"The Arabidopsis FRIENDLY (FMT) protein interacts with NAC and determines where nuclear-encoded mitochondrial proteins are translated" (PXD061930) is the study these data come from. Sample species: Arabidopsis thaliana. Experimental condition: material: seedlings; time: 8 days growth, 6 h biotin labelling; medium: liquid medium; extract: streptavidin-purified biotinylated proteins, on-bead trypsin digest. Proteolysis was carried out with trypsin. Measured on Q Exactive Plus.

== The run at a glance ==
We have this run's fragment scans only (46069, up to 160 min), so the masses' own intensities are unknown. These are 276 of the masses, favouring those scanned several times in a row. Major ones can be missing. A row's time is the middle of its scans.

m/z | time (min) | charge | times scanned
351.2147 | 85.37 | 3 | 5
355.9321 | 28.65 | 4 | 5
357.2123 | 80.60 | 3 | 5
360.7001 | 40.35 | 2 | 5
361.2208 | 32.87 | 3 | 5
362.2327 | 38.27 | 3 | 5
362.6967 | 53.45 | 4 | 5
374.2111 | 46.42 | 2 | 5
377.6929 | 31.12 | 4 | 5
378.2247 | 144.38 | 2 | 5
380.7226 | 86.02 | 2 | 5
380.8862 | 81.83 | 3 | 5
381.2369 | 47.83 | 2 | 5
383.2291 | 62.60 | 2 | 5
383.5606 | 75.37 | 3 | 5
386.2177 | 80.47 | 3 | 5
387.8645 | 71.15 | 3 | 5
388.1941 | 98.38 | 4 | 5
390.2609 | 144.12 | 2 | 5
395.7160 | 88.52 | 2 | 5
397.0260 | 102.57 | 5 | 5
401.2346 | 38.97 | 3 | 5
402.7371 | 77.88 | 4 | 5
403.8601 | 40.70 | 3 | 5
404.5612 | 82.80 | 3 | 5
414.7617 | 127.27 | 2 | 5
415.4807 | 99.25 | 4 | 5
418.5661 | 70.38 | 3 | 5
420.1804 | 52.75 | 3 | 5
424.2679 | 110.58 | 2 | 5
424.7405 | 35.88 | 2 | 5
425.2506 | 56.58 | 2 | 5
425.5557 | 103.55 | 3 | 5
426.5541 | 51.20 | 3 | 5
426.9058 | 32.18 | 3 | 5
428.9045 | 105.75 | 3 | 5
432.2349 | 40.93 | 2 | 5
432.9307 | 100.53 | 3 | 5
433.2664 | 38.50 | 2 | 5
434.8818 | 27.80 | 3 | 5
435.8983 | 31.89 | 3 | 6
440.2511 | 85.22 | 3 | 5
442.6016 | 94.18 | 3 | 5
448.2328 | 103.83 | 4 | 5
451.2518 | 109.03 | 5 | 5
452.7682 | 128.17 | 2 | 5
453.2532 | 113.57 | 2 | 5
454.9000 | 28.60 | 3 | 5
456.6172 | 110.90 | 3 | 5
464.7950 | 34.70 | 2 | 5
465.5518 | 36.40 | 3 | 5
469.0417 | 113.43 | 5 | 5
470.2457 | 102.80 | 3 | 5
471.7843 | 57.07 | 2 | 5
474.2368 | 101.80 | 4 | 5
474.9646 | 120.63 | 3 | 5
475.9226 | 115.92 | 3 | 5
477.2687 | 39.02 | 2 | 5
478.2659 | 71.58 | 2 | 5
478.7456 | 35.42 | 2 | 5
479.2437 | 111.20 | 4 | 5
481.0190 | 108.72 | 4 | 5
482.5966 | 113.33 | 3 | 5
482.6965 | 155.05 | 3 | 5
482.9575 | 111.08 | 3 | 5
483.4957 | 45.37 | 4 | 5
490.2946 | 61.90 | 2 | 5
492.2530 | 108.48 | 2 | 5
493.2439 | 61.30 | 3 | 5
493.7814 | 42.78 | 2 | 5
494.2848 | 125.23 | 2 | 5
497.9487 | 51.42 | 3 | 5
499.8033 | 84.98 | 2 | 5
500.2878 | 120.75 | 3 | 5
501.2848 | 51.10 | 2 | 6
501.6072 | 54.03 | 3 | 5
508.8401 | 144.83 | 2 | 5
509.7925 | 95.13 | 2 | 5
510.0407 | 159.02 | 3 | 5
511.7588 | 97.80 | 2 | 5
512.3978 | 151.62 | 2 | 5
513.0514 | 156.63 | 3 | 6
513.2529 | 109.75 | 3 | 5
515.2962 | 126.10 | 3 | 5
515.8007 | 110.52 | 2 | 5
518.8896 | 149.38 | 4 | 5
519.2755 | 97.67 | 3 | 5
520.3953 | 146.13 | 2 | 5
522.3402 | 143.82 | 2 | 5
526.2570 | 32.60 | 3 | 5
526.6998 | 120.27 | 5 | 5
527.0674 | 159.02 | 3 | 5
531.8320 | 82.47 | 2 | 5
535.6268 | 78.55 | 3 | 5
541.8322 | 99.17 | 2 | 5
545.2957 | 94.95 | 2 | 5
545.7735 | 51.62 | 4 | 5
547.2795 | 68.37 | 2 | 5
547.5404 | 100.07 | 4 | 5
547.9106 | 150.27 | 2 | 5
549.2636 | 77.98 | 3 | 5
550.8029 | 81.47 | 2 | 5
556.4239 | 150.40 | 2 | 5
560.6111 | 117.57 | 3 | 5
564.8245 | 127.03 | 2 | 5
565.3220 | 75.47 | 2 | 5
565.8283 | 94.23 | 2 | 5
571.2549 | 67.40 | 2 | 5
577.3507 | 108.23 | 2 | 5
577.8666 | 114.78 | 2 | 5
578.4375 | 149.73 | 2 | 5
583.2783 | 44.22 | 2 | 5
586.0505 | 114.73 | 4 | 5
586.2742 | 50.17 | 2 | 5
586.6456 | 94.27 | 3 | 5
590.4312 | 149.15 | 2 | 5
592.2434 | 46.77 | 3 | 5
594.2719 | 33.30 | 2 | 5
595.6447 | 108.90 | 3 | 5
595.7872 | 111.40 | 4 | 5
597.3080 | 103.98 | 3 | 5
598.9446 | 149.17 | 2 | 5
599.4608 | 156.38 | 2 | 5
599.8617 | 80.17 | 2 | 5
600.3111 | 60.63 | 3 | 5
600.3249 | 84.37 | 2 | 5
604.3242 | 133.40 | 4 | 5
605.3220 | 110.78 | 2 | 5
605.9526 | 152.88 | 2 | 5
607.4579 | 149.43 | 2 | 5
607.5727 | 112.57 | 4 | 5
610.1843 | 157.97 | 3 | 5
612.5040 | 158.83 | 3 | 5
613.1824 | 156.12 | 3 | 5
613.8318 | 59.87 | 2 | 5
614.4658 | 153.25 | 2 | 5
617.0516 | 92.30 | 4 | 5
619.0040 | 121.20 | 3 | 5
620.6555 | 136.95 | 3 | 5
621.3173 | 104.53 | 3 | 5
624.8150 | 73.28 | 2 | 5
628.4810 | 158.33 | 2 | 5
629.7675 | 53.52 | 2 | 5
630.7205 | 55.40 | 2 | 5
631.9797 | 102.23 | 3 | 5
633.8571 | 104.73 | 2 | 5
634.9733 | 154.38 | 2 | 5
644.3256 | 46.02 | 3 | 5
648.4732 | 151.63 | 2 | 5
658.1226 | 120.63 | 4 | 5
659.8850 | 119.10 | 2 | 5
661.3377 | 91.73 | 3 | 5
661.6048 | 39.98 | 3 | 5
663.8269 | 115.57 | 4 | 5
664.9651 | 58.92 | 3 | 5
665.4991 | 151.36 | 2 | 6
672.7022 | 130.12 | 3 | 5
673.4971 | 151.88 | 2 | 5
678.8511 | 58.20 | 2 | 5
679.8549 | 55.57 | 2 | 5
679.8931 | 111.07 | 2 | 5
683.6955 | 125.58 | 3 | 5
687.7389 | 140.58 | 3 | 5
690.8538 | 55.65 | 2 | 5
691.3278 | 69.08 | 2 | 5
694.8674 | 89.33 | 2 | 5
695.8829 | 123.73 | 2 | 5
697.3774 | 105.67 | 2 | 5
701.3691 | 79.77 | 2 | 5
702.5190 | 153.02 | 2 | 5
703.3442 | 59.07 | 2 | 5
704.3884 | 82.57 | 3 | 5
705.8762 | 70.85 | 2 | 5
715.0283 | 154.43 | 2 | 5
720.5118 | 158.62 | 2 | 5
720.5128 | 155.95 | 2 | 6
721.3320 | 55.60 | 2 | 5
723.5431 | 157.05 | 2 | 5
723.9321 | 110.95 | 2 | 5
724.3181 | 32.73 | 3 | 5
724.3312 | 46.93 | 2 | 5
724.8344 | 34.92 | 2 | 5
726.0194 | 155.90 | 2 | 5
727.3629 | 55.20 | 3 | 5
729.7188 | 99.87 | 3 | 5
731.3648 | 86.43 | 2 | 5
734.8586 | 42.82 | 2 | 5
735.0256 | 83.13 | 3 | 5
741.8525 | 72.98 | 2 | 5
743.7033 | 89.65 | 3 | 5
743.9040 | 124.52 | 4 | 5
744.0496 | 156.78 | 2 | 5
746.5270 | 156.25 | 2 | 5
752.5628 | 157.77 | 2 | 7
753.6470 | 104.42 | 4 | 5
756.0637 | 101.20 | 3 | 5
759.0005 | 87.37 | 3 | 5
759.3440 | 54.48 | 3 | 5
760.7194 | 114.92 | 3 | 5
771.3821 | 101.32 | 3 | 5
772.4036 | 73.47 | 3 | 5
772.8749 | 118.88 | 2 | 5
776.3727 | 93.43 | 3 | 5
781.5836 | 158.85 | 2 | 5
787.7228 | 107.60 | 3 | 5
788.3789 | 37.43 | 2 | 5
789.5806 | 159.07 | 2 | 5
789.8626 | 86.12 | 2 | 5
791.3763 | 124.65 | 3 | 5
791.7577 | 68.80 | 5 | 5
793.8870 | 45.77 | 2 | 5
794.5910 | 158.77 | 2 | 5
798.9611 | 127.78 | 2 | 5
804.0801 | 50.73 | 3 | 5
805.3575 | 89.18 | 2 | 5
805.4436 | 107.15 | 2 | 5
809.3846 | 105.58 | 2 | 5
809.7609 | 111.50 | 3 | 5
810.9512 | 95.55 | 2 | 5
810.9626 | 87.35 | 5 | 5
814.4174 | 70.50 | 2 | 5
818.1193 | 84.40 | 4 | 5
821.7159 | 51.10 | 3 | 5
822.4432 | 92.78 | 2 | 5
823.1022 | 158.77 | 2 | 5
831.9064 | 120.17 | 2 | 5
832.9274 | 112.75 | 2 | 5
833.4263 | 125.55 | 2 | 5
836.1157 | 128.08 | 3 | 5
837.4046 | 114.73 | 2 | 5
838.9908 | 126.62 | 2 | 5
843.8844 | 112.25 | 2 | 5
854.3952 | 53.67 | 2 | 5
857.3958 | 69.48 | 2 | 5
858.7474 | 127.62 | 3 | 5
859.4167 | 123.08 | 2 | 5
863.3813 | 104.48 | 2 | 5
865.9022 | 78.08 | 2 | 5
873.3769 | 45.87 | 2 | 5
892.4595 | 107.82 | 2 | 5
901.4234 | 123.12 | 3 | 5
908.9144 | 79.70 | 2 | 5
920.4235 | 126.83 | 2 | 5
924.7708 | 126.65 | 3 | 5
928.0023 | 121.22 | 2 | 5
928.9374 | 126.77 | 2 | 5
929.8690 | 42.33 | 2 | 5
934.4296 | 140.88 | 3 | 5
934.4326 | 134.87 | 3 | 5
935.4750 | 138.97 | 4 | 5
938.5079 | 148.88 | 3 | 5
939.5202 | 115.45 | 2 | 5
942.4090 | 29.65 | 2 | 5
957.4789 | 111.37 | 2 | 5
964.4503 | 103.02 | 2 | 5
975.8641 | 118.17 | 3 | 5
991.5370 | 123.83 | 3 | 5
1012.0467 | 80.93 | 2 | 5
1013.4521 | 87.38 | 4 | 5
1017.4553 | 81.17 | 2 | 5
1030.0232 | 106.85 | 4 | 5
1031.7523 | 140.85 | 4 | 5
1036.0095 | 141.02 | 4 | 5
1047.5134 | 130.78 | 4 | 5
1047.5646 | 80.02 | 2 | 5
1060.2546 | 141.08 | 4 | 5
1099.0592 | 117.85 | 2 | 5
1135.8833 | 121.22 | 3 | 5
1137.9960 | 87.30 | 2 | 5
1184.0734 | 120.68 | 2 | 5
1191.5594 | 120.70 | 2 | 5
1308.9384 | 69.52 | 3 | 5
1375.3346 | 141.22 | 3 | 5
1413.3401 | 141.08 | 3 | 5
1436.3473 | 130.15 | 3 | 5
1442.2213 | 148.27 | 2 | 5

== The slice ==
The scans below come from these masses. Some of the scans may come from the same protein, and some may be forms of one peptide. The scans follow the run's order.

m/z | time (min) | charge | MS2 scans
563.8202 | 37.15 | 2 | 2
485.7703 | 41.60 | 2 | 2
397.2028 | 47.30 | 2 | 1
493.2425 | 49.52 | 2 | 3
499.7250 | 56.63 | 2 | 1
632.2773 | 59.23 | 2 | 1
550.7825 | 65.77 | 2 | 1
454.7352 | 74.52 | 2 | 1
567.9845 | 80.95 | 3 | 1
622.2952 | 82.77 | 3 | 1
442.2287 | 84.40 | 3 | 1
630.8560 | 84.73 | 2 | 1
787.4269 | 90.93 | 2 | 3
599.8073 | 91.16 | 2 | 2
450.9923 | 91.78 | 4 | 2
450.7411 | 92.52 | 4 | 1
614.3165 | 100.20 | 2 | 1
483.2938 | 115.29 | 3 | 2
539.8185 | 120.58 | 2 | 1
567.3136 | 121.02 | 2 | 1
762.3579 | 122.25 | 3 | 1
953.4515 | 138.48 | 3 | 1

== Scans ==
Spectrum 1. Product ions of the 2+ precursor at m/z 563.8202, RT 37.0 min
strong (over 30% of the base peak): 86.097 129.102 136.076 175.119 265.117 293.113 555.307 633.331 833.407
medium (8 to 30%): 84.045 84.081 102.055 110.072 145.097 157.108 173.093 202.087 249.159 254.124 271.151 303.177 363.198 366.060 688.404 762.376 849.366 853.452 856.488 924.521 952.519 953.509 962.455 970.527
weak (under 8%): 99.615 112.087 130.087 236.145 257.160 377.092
Labelled peaks: 86.097 (imm L/I), 112.087 (imm R-17), 157.108 (y1-18), 175.119 (y1), 254.124 (b2-17), 257.160 (y2-17), 271.151 (b2), 555.307 (parent-17(2+)), 853.452 (b8), 856.488 (y8), 924.521 (a9), 952.519 (b9), 953.509 (y9-17), 970.527 (y9)
Match: RNPPSSTLVR (confidence 90%)
Source protein: MATH domain-containing protein (At1g65150, A0A178WJD9)

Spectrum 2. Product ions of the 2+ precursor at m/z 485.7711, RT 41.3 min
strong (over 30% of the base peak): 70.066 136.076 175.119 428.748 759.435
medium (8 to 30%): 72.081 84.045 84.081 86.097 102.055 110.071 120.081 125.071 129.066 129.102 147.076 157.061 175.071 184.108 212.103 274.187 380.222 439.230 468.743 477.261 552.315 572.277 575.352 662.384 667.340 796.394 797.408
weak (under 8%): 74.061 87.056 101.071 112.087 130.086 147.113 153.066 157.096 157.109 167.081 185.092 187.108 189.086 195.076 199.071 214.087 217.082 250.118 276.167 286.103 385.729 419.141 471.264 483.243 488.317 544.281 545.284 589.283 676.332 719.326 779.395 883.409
Labelled peaks: 70.066 (imm P), 72.081 (imm V), 74.061 (imm T), 86.097 (imm L/I), 87.056 (a1), 112.087 (imm R-17), 147.076 (internal-SS-28), 157.061 (internal-SS-18), 157.096 (internal-PS-28), 157.109 (y1-18), 167.081 (internal-PS-18), 175.071 (internal-SS), 175.119 (y1), 184.108 (a2), 185.092 (internal-PS), 189.086 (internal-ST), 195.076 (b2-17), 212.103 (b2), 274.187 (y2), 380.222 (y7(2+)), 428.748 (y8(2+)), 477.261 (parent-17(2+)), 488.317 (y4), 575.352 (y5), 662.384 (y6), 759.435 (y7), 779.395 (b8-17)
Match: NPPSSTLVR (confidence 99%)
Source protein: MATH domain-containing protein (At1g65150, A0A178WJD9)

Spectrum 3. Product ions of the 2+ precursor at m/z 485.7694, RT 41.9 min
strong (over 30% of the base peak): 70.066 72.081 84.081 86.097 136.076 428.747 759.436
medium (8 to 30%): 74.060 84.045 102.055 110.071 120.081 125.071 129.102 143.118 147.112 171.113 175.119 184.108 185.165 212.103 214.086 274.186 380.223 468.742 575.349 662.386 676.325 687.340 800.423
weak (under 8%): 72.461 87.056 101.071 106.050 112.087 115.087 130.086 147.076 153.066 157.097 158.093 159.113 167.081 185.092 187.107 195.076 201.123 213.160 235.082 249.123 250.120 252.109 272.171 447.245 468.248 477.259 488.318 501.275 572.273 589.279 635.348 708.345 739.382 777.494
Same precursor as scan 2. Recurring here: scan 2's y1, y2, y4, y5, y6, y7, y7(2+) and y8(2+).
Labelled peaks: 70.066 (imm P), 72.081 (imm V), 74.060 (imm T), 86.097 (imm L/I), 87.056 (a1), 112.087 (imm R-17), 157.097 (internal-PS-28), 158.093 (y1-17), 167.081 (internal-PS-18), 175.119 (y1), 184.108 (a2), 185.092 (internal-PS), 185.165 (internal-LV-28), 195.076 (b2-17), 212.103 (b2), 213.160 (internal-LV), 274.186 (y2), 380.223 (y7(2+)), 428.747 (y8(2+)), 477.259 (parent-17(2+)), 488.318 (y4), 575.349 (y5), 662.386 (y6), 759.436 (y7)
Match: NPPSSTLVR (confidence 99%)
Source protein: MATH domain-containing protein (At1g65150, A0A178WJD9)

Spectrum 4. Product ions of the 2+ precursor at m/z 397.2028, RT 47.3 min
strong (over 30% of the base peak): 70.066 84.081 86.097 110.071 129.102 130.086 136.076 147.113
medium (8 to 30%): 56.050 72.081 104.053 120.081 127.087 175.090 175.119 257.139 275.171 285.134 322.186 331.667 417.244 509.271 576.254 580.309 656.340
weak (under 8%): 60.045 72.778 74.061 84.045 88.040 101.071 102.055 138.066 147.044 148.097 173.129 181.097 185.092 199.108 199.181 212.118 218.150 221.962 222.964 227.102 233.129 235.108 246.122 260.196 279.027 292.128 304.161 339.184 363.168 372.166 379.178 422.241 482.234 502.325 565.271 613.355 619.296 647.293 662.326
Labelled peaks: 60.045 (imm S), 84.081 (imm K-17), 110.071 (imm H), 120.081 (imm F), 129.102 (y1-18), 130.086 (y1-17), 147.113 (y1), 218.150 (y2), 257.139 (a2), 275.171 (y3), 285.134 (b2), 292.128 (internal-SFG), 363.168 (internal-SFGA), 372.166 (b3), 422.241 (y4), 509.271 (y5), 576.254 (b5), 619.296 (a6), 647.293 (b6), 656.340 (y6)
Match: HFSFGAK (confidence 99%)
Source protein: Ubiquitin-activating enzyme E1 1 (UBA1, P93028)

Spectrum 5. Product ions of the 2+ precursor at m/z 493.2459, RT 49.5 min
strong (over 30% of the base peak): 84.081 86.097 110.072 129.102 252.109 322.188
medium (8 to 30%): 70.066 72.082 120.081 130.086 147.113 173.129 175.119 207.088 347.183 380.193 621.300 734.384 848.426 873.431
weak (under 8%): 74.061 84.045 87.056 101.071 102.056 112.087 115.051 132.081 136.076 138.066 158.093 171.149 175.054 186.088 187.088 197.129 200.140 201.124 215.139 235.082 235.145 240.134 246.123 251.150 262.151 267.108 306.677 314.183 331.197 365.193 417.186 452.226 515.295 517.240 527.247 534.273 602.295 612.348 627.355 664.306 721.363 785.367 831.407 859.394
Labelled peaks: 70.066 (imm P), 86.097 (imm L/I), 87.056 (imm N), 110.072 (imm H), 112.087 (imm R-17), 120.081 (imm F), 158.093 (y1-17), 173.129 (internal-LS-28), 175.119 (y1), 201.124 (internal-LS), 235.082 (b2-17), 252.109 (b2), 322.188 (y2), 347.183 (b3-18), 365.193 (b3), 452.226 (b4), 517.240 (y4-17), 534.273 (y4), 621.300 (y5), 664.306 (b6), 734.384 (y6), 831.407 (y7-17), 848.426 (y7)
Match: HNLSPDFR (confidence 99%)
Source protein: Ubiquitin-activating enzyme E1 1 (UBA1, P93028)

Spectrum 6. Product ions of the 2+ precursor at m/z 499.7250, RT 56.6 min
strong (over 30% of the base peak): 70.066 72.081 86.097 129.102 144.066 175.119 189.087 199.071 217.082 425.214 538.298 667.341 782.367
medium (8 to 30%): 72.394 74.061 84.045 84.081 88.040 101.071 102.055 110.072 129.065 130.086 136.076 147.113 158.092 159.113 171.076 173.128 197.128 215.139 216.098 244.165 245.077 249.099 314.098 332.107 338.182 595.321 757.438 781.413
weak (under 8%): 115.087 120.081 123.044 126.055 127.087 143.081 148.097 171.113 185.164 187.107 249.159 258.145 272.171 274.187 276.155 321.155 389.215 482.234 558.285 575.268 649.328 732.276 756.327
Labelled peaks: 74.061 (imm T), 84.045 (imm E-18), 86.097 (imm L/I), 88.040 (a1), 102.055 (imm E), 136.076 (imm Y), 158.092 (y1-17), 175.119 (y1), 189.087 (a2), 199.071 (b2-18), 217.082 (b2), 245.077 (internal-DE), 314.098 (b3-18), 321.155 (y2-17), 332.107 (b3), 338.182 (y2), 425.214 (y3), 538.298 (y4), 649.328 (y5-18), 667.341 (y5), 782.367 (y6)
Match: DTDELSYR (confidence 99%)
Source protein: Phosphatidate phosphatase PAH1 (PAH1, Q9SF47)

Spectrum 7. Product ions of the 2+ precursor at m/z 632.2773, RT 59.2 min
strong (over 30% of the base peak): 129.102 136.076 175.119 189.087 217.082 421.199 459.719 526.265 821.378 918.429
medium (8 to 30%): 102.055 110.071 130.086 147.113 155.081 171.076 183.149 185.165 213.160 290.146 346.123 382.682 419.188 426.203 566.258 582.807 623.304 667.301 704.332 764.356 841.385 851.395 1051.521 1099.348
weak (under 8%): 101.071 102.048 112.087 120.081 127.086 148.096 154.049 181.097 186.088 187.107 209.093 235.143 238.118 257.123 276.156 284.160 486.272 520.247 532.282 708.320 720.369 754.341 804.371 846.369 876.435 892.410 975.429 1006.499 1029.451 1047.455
Labelled peaks: 102.055 (imm E), 112.087 (imm R-17), 120.081 (imm F), 127.086 (internal-PG-28), 155.081 (internal-PG), 175.119 (y1), 189.087 (a2), 217.082 (b2), 290.146 (y2), 346.123 (b3), 382.682 (y6(2+)), 419.188 (y3), 459.719 (y8(2+)), 566.258 (y4), 667.301 (y5), 764.356 (y6), 821.378 (y7), 918.429 (y8)
Match: SEEPGPTFEDR (confidence 99%)
Source protein: Phosphatidate phosphatase PAH1 (PAH1, Q9SF47)

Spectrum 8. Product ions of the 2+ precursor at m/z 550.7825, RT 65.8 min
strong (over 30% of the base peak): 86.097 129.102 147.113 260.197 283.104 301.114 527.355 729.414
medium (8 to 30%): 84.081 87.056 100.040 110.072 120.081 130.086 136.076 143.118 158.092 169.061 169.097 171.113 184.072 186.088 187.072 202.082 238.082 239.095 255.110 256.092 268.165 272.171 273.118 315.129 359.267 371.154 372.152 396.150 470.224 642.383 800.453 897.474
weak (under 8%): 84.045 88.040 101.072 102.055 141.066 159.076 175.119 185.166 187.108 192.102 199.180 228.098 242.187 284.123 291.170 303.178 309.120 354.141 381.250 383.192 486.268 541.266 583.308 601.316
Labelled peaks: 84.081 (imm K-17), 86.097 (imm L/I), 87.056 (imm N), 88.040 (imm D), 100.040 (b1), 129.102 (y1-18), 130.086 (y1-17), 143.118 (internal-AV-28), 147.113 (y1), 158.092 (internal-NA-28), 159.076 (a2), 169.061 (b2-18), 169.097 (internal-PA), 171.113 (internal-AV), 184.072 (internal-SN-18), 186.088 (internal-NA), 187.072 (b2), 202.082 (internal-SN), 242.187 (y2-18), 260.197 (y2), 268.165 (internal-PAV), 273.118 (a3), 283.104 (b3-18), 284.123 (internal-DPA), 301.114 (b3), 354.141 (b4-18), 359.267 (y3), 371.154 (internal-ASDP), 372.152 (b4), 381.250 (internal-PAVL), 383.192 (internal-DPAV), 527.355 (y5), 642.383 (y6), 729.414 (y7), 800.453 (y8), 897.474 (y9-17)
Match: (+42.01)-GSNASDPAVLK (confidence 99%)
Source protein: MATH domain-containing protein (At1g65150, A0A178WJD9)

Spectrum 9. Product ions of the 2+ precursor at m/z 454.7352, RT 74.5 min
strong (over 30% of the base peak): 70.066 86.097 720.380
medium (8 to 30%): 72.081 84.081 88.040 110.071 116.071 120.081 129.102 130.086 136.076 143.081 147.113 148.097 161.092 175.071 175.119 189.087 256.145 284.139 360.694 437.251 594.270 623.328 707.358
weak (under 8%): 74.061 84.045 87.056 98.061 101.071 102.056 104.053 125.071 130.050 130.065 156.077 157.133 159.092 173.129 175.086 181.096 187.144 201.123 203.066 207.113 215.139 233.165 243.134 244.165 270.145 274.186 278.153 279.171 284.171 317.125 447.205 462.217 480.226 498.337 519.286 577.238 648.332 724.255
Labelled peaks: 70.066 (imm P), 72.081 (imm V), 74.061 (imm T), 136.076 (imm Y), 159.092 (imm W), 161.092 (a2), 175.119 (y1), 189.087 (b2), 274.186 (y2), 360.694 (y5(2+)), 437.251 (y3), 447.205 (internal-PWY), 623.328 (y4), 720.380 (y5)
Match: STPWYVR (confidence 99%)
Source protein: Phosphatidate phosphatase PAH1 (PAH1, Q9SF47)

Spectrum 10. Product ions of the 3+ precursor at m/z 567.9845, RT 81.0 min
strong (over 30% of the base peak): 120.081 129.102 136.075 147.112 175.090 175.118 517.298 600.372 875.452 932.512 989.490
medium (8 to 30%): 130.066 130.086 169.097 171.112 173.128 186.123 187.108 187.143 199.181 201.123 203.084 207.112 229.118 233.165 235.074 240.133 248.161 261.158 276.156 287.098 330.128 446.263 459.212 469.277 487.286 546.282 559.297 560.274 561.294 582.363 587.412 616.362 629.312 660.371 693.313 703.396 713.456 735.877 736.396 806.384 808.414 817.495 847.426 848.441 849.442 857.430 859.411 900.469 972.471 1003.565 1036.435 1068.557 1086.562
Labelled peaks: 129.102 (y1-18), 130.066 (y2-17(2+)), 130.086 (y1-17), 147.112 (y1), 169.097 (b2-17), 171.112 (internal-IG), 173.128 (internal-VT-28), 186.123 (b2), 187.108 (internal-SV), 201.123 (internal-VT), 229.118 (internal-VE), 276.156 (y2), 287.098 (internal-GGGD), 446.263 (y4), 469.277 (b5-18), 487.286 (b5), 517.298 (y5), 582.363 (b6-18), 600.372 (b6), 616.362 (y6), 703.396 (y7), 713.456 (b7), 857.430 (y9-18), 875.452 (y9), 972.471 (y11-17), 989.490 (y11), 1068.557 (b12-18), 1086.562 (b12)
Match: KGVTTIIGGGDSVAAVEK (confidence 99%)
Source protein: Phosphoglycerate kinase 1, chloroplastic (PGK1, Q9LD57) (or a close relative)

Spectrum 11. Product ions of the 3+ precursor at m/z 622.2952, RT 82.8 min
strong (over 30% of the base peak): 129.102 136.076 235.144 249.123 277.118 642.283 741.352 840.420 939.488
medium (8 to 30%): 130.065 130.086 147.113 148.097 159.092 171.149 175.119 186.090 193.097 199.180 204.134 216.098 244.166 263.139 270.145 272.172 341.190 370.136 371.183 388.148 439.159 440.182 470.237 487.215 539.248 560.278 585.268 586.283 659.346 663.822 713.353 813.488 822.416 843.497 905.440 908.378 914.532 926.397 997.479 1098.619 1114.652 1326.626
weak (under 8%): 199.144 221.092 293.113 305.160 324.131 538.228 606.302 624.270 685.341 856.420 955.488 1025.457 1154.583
Labelled peaks: no assignments
Match: unassigned

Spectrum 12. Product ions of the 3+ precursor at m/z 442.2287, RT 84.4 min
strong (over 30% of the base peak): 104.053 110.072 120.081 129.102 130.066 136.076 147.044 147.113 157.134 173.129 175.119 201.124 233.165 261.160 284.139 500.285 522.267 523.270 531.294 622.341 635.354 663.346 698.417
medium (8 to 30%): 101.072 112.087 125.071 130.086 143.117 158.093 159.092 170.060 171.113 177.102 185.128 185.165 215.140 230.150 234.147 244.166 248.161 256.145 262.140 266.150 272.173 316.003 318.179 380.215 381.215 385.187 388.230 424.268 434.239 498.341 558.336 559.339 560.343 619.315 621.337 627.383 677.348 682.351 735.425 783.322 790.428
Labelled peaks: 104.053 (imm M), 112.087 (imm R-17), 129.102 (y1-18), 130.086 (y1-17), 136.076 (imm Y), 147.113 (y1), 159.092 (imm W), 230.150 (y2-18), 248.161 (y2), 266.150 (y4(2+)), 385.187 (internal-PWT), 434.239 (y3), 500.285 (b4), 531.294 (y4), 635.354 (a5), 663.346 (b5)
Match: IRETYMPWTK (confidence 95%)
Source protein: Phosphatidate phosphatase PAH1 (PAH1, Q9SF47)

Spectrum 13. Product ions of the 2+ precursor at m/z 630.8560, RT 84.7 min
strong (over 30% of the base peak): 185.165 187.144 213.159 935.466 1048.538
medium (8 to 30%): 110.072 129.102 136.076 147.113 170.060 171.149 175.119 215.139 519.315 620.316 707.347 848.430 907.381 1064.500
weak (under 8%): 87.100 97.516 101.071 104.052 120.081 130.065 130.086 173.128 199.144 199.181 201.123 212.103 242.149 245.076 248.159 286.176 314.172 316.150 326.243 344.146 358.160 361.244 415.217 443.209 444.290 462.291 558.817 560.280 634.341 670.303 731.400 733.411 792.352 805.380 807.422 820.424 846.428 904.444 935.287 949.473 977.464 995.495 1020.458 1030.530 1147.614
Labelled peaks: 129.102 (y1-18), 130.086 (y1-17), 147.113 (y1), 173.128 (internal-IS-28), 185.165 (a2), 187.144 (internal-TI-28), 201.123 (internal-IS), 213.159 (b2), 215.139 (internal-TI), 248.159 (y2), 316.150 (internal-ISD), 326.243 (b3), 361.244 (y3), 415.217 (internal-VISD), 462.291 (y4), 519.315 (y5), 634.341 (y6), 733.411 (y7), 848.430 (y8), 935.466 (y9), 1030.530 (y10-18), 1048.538 (y10), 1147.614 (y11)
Match: IVISDVDGTITK (confidence 99%)
Source protein: Phosphatidate phosphatase PAH1 (PAH1, Q9SF47)

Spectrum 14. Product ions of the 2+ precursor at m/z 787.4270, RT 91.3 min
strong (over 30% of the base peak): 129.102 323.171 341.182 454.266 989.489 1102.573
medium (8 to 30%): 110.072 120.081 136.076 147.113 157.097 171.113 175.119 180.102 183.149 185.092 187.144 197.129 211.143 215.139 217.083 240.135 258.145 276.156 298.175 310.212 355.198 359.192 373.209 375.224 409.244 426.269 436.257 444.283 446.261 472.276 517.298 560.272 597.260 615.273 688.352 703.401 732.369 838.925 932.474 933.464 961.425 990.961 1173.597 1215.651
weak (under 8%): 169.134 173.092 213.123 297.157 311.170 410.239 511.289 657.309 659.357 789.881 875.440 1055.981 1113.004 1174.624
Against scan 10, the neutral mass is about 128.09 Da lighter. The peaks in common include scan 10's y1, y2, y4, y5, y7, y9 and y11. Shifted by that mass: that scan's b5 to 359.192 (b4 here), b6 to 472.276 (b5 here).
Labelled peaks: 129.102 (a2), 147.113 (y1), 157.097 (b2), 171.113 (internal-IG), 187.144 (internal-TI-28), 197.129 (internal-TI-18), 215.139 (internal-TI), 240.135 (b3-18), 258.145 (b3), 276.156 (y2), 341.182 (b4-18), 359.192 (b4), 375.224 (y3), 444.283 (a5), 446.261 (y4), 454.266 (b5-18), 472.276 (b5), 517.298 (y5), 703.401 (y7), 875.440 (y9), 932.474 (y10), 989.489 (y11), 1102.573 (y12), 1215.651 (y13)
Match: GVTTIIGGGDSVAAVEK (confidence 99%)
Source protein: Phosphoglycerate kinase 1, chloroplastic (PGK1, Q9LD57) (or a close relative)

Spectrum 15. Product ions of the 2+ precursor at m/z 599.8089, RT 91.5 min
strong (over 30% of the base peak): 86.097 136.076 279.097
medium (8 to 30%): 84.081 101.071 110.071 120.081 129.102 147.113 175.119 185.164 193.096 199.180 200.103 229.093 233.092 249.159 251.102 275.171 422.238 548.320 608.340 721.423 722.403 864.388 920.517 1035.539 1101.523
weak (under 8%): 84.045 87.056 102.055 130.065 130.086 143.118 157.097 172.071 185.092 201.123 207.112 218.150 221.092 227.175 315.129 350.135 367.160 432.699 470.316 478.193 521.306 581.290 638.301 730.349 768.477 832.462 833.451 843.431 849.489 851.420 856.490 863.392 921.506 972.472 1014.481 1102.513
Labelled peaks: 84.045 (imm Q-17), 84.081 (imm K-17), 86.097 (imm L/I), 101.071 (imm Q), 120.081 (imm F), 129.102 (y1-18), 130.086 (y1-17), 136.076 (imm Y), 147.113 (y1), 200.103 (internal-AQ), 201.123 (y2-17), 218.150 (y2), 251.102 (a2), 275.171 (y3), 279.097 (b2), 315.129 (internal-DAQ), 350.135 (b3), 422.238 (y4), 478.193 (b4), 521.306 (y5), 608.340 (y6), 721.423 (y7), 832.462 (y8-17), 849.489 (y8), 920.517 (y9), 1035.539 (y10)
Match: YDAQISVFGAK (confidence 99%)
Source protein: Ubiquitin-activating enzyme E1 1 (UBA1, P93028)

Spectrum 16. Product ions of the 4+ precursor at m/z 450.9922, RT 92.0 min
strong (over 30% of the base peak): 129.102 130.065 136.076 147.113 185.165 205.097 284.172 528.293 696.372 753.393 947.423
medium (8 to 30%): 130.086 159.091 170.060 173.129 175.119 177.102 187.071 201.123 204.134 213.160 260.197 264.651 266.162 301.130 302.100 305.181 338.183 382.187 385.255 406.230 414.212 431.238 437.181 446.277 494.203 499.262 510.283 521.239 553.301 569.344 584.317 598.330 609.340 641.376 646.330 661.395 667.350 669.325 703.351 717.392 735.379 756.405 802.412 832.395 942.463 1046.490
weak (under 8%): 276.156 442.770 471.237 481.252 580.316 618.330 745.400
Labelled peaks: 129.102 (y1-18), 130.086 (y1-17), 147.113 (y1), 185.165 (a2), 213.160 (b2), 264.651 (y4(2+)), 266.162 (y2-18), 284.172 (y2), 302.100 (internal-GED), 382.187 (internal-PFH), 414.212 (y3-17), 431.238 (y3), 510.283 (y4-18), 528.293 (y4), 641.376 (y5), 756.405 (y6), 942.463 (y8)
Match: IVSRPASFGEDLPFHK at M+1 (confidence 99%)
Source protein: MATH domain-containing protein (At1g65150, A0A178WJD9)

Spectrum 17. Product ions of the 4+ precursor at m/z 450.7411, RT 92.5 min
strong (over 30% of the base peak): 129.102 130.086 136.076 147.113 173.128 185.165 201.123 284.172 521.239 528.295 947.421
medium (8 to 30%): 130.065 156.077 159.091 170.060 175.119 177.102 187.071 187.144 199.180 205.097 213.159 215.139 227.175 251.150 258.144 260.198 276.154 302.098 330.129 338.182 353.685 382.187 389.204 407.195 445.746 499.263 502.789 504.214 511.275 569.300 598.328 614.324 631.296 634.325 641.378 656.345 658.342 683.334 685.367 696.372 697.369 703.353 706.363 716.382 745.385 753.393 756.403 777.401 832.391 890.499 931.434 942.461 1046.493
Labelled peaks: 129.102 (y1-18), 130.086 (y1-17), 147.113 (y1), 185.165 (a2), 213.159 (b2), 284.172 (y2), 302.098 (internal-GED), 382.187 (internal-PFH), 511.275 (y4-17), 528.295 (y4), 641.378 (y5), 685.367 (b13(2+)), 756.403 (y6), 942.461 (y8)
Match: IVSRPASFGEDLPFHK (confidence 99%)
Source protein: MATH domain-containing protein (At1g65150, A0A178WJD9)
Probably mixed in: DLKPDNLLIAHDGHIK [z=4] - 260.198 (y2), 569.300 (y5), 683.334 (b6), 706.363 (y6), 777.401 (y7)

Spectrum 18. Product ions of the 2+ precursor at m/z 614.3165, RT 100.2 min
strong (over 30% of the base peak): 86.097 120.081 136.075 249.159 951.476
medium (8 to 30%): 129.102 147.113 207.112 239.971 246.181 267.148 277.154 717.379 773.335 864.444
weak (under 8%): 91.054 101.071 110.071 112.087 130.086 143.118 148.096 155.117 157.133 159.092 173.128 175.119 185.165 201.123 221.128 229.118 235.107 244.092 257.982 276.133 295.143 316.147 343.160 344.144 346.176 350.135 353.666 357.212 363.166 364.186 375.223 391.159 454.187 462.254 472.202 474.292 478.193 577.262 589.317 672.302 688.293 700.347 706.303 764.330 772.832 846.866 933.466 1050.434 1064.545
Labelled peaks: 86.097 (imm L/I), 101.071 (imm Q), 120.081 (imm F), 129.102 (y1-18), 130.086 (y1-17), 136.075 (imm Y), 147.113 (y1), 173.128 (internal-LS-28), 201.123 (internal-LS), 207.112 (internal-SF-28), 229.118 (internal-VE), 235.107 (internal-SF), 244.092 (internal-QD), 246.181 (y2), 249.159 (a2), 276.133 (internal-FQ), 277.154 (b2), 343.160 (internal-QDV), 344.144 (internal-DVE), 346.176 (b3-18), 357.212 (y3-18), 363.166 (internal-SFQ), 364.186 (b3), 375.223 (y3), 391.159 (internal-FQD), 472.202 (internal-QDVE), 474.292 (y4), 478.193 (internal-SFQD), 589.317 (y5), 700.347 (y6-17), 717.379 (y6), 864.444 (y7), 933.466 (y8-18), 951.476 (y8)
Match: YLSFQDVEVK (confidence 99%)
Source protein: MATH domain-containing protein (At1g65150, A0A178WJD9)

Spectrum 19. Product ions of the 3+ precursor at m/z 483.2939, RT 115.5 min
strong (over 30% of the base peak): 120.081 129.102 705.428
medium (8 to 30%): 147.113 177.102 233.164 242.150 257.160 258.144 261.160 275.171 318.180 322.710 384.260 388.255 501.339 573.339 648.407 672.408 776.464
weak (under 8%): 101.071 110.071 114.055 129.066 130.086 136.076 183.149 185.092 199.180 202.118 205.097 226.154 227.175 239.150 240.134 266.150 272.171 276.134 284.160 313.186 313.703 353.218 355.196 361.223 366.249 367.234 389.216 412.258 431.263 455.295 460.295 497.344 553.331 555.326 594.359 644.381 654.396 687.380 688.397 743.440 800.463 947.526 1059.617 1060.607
Labelled peaks: 101.071 (imm Q), 120.081 (imm F), 129.066 (internal-AG), 129.102 (y1-18), 130.086 (y1-17), 147.113 (y1), 177.102 (internal-GF-28), 185.092 (internal-PS), 199.180 (internal-LL-28), 205.097 (internal-GF), 226.154 (internal-KP), 227.175 (internal-LL), 233.164 (a2), 242.150 (internal-LQ), 257.160 (y2-18), 258.144 (y2-17), 261.160 (b2), 266.150 (internal-PSV-18), 275.171 (y2), 276.134 (internal-AGF), 284.160 (internal-PSV), 313.186 (internal-KPS), 318.180 (internal-GFL), 353.218 (y6(2+)), 355.196 (internal-PSVA), 388.255 (y3), 389.216 (internal-AGFL), 412.258 (internal-KPSV), 431.263 (internal-GFLL), 501.339 (y4), 555.326 (b5-18), 573.339 (b5), 594.359 (y11(2+)), 648.407 (y5), 654.396 (b6-18), 672.408 (b6), 688.397 (y6-17), 705.428 (y6), 743.440 (b7), 776.464 (y7), 800.463 (b8), 947.526 (b9), 1059.617 (y10), 1060.607 (b10)
Match: FLKPSVAGFLLQK (confidence 99%)
Source protein: Phosphoglycerate kinase 1, chloroplastic (PGK1, Q9LD57) (or a close relative)

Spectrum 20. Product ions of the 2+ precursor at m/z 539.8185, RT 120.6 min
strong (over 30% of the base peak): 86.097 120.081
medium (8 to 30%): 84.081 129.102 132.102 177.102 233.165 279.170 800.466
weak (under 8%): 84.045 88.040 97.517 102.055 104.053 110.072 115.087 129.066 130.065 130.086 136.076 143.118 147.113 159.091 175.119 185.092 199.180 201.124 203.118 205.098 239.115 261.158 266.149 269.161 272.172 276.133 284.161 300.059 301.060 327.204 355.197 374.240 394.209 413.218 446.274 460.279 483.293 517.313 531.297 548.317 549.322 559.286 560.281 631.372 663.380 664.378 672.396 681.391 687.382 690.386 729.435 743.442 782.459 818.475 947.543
Relative to scan 19, the neutral mass is about 369.24 Da lighter. Recurring here: scan 19's b2, b6, b7, b8 and b9. Moved by the same mass: that scan's y4 to 132.102 (y1 here), y5 to 279.170 (y2 here), y10 to 690.386 (y7 here).
Labelled peaks: 84.081 (imm K-17), 86.097 (imm L/I), 120.081 (imm F), 129.066 (internal-AG), 132.102 (y1), 177.102 (internal-GF-28), 185.092 (internal-PS), 205.098 (internal-GF), 233.165 (a2), 261.158 (b2), 266.149 (internal-PSV-18), 276.133 (internal-AGF), 279.170 (y2), 284.161 (internal-PSV), 355.197 (internal-PSVA), 531.297 (parent-17(2+)), 559.286 (internal-PSVAGF), 672.396 (b6), 690.386 (y7), 743.442 (b7), 782.459 (b8-18), 800.466 (b8), 818.475 (y8), 947.543 (b9)
Match: FLKPSVAGFL (confidence 98%)
Source protein: Phosphoglycerate kinase 1, chloroplastic (PGK1, Q9LD57) (or a close relative)

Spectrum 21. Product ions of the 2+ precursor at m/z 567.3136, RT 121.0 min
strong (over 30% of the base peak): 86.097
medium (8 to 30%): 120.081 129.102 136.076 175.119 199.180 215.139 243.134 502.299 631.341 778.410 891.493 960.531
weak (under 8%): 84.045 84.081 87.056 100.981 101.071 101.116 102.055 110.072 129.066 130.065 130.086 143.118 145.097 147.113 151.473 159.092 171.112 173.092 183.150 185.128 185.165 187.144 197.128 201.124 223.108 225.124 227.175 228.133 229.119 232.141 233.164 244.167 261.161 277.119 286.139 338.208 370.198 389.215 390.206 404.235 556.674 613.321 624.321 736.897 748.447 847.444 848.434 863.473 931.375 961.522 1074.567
Labelled peaks: 84.045 (imm E-18), 86.097 (imm L/I), 102.055 (a1), 120.081 (imm F), 175.119 (y1), 215.139 (a2), 225.124 (b2-18), 233.164 (internal-LF-28), 243.134 (b2), 261.161 (internal-LF), 277.119 (internal-FE), 338.208 (b3-18), 389.215 (y3), 390.206 (internal-LFE), 502.299 (y4), 631.341 (y5), 778.410 (y6), 891.493 (y7)
Match: EILFEIVDR (confidence 99%)
Source protein: Gamma-glutamyl peptidase 1 (GGP1, Q9M0A7) (or a close relative)
Probably mixed in: IIGIDINPDKFQLGR [z=3] - 227.175 (b2), 232.141 (y2), 748.447 (y6), 863.473 (y7), 960.531 (y8), 1074.567 (y9)

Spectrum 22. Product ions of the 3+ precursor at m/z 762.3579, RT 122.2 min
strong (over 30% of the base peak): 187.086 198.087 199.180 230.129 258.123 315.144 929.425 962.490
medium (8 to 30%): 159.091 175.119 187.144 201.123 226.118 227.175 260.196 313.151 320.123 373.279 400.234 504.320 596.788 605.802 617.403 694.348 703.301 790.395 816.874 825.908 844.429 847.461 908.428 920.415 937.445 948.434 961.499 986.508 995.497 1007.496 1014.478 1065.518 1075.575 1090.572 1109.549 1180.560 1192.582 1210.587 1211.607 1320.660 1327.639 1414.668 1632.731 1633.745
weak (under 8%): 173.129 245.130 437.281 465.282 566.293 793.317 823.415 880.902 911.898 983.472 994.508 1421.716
Labelled peaks: 159.091 (imm W), 175.119 (y1), 226.118 (internal-PQ), 230.129 (a2), 258.123 (b2), 313.151 (internal-PQS), 315.144 (b3), 566.293 (y4), 694.348 (y6), 816.874 (y14(2+)), 880.902 (y15(2+)), 920.415 (y8-17), 929.425 (y16(2+)), 937.445 (y8), 1014.478 (y18(2+)), 1065.518 (y9), 1180.560 (y10), 1327.639 (y11), 1414.668 (y12), 1632.731 (y14), 1633.745 (y14+i)
Match: AWGLPQSMSFDKNEGAYLDR (confidence 99%)
Source protein: MATH domain-containing protein (At1g65150, A0A178WJD9)
Probably mixed in: IITHPNFNGNTLDNDIMLIK [z=3] - 227.175 (b2), 260.196 (y2), 373.279 (y3), 465.282 (b4), 504.320 (y4), 617.403 (y5), 961.499 (y8), 994.508 (b9)

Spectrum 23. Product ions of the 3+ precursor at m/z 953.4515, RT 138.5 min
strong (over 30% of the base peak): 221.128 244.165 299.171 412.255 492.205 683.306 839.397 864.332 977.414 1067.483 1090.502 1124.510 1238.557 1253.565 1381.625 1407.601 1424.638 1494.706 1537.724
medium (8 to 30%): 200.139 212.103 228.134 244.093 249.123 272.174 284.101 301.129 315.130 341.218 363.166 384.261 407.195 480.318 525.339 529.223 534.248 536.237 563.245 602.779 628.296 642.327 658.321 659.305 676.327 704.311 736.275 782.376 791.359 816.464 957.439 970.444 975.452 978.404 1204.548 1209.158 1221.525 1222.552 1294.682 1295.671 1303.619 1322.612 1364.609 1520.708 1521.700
Labelled peaks: 221.128 (a2), 244.093 (internal-NE), 249.123 (b2), 301.129 (internal-WN), 315.130 (internal-NEA), 363.166 (b3), 407.195 (y3), 492.205 (b4), 534.248 (y9(2+)), 536.237 (y4), 563.245 (b5), 658.321 (b6-18), 659.305 (b6-17), 676.327 (b6), 683.306 (y5), 704.311 (y12-17(2+)), 782.376 (y6), 791.359 (b7), 839.397 (y7), 970.444 (y8), 975.452 (b9-18), 1067.483 (y9), 1124.510 (y10), 1204.548 (b11-18), 1221.525 (y11-17), 1222.552 (b11), 1238.557 (y11), 1303.619 (b12-18), 1407.601 (y12-17), 1424.638 (y12), 1520.708 (y13-17), 1521.700 (y13-17+i), 1537.724 (y13)
Match: TFNEALDTTQTVIWNGPMGVFEMEK (confidence 99%)
Source protein: Phosphoglycerate kinase 1, chloroplastic (PGK1, Q9LD57)

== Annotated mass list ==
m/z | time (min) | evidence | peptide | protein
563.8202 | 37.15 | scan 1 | RNPPSSTLVR | MATH domain-containing protein (A0A178WJD9)
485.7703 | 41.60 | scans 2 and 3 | NPPSSTLVR | MATH domain-containing protein (A0A178WJD9)
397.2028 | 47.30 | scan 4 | HFSFGAK | UBA1
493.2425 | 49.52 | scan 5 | HNLSPDFR | UBA1
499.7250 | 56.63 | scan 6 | DTDELSYR | PAH1
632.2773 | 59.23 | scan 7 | SEEPGPTFEDR | PAH1
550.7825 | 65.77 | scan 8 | (+42.01)-GSNASDPAVLK | MATH domain-containing protein (A0A178WJD9)
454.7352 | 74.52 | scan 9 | STPWYVR | PAH1
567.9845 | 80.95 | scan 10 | KGVTTIIGGGDSVAAVEK | PGK1 (or a close relative)
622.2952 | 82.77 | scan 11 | unknown | -
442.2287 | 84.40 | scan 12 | IRETYMPWTK | PAH1
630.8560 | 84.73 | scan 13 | IVISDVDGTITK | PAH1
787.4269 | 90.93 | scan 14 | GVTTIIGGGDSVAAVEK | PGK1 (or a close relative)
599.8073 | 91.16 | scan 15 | YDAQISVFGAK | UBA1
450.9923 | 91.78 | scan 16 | IVSRPASFGEDLPFHK at M+1 | MATH domain-containing protein (A0A178WJD9)
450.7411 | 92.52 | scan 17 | IVSRPASFGEDLPFHK | MATH domain-containing protein (A0A178WJD9)
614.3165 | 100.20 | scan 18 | YLSFQDVEVK | MATH domain-containing protein (A0A178WJD9)
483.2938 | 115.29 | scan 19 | FLKPSVAGFLLQK | PGK1 (or a close relative)
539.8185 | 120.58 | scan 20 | FLKPSVAGFL | PGK1 (or a close relative)
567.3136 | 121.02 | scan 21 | EILFEIVDR | GGP1 (or a close relative)
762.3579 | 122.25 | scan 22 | AWGLPQSMSFDKNEGAYLDR | MATH domain-containing protein (A0A178WJD9)
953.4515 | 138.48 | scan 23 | TFNEALDTTQTVIWNGPMGVFEMEK | PGK1

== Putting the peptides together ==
- Scans 1, 2, 3, 8, 16, 17, 18 and 22: 6 peptides of MATH domain-containing protein (At1g65150, A0A178WJD9). These scans cover residues 2-12, 16-25, 96-105, 147-162 and 255-274 of its 296 residues.
- Scans 4, 5 and 15: 3 peptides of Ubiquitin-activating enzyme E1 1 (UBA1, P93028). These scans cover residues 411-417, 475-485 and 867-874 of its 1080 residues.
- Scans 6, 7, 9, 12 and 13: 5 peptides of Phosphatidate phosphatase PAH1 (PAH1, Q9SF47). These scans cover residues 43-49, 315-325, 540-549, 703-714 and 831-838 of its 904 residues.
- Scans 10, 14, 19, 20 and 23: 5 peptides of Phosphoglycerate kinase 1, chloroplastic (PGK1, Q9LD57). These scans cover residues 241-253, 382-406 and 424-441 of its 481 residues. 4 of the peptides could also come from a close relative.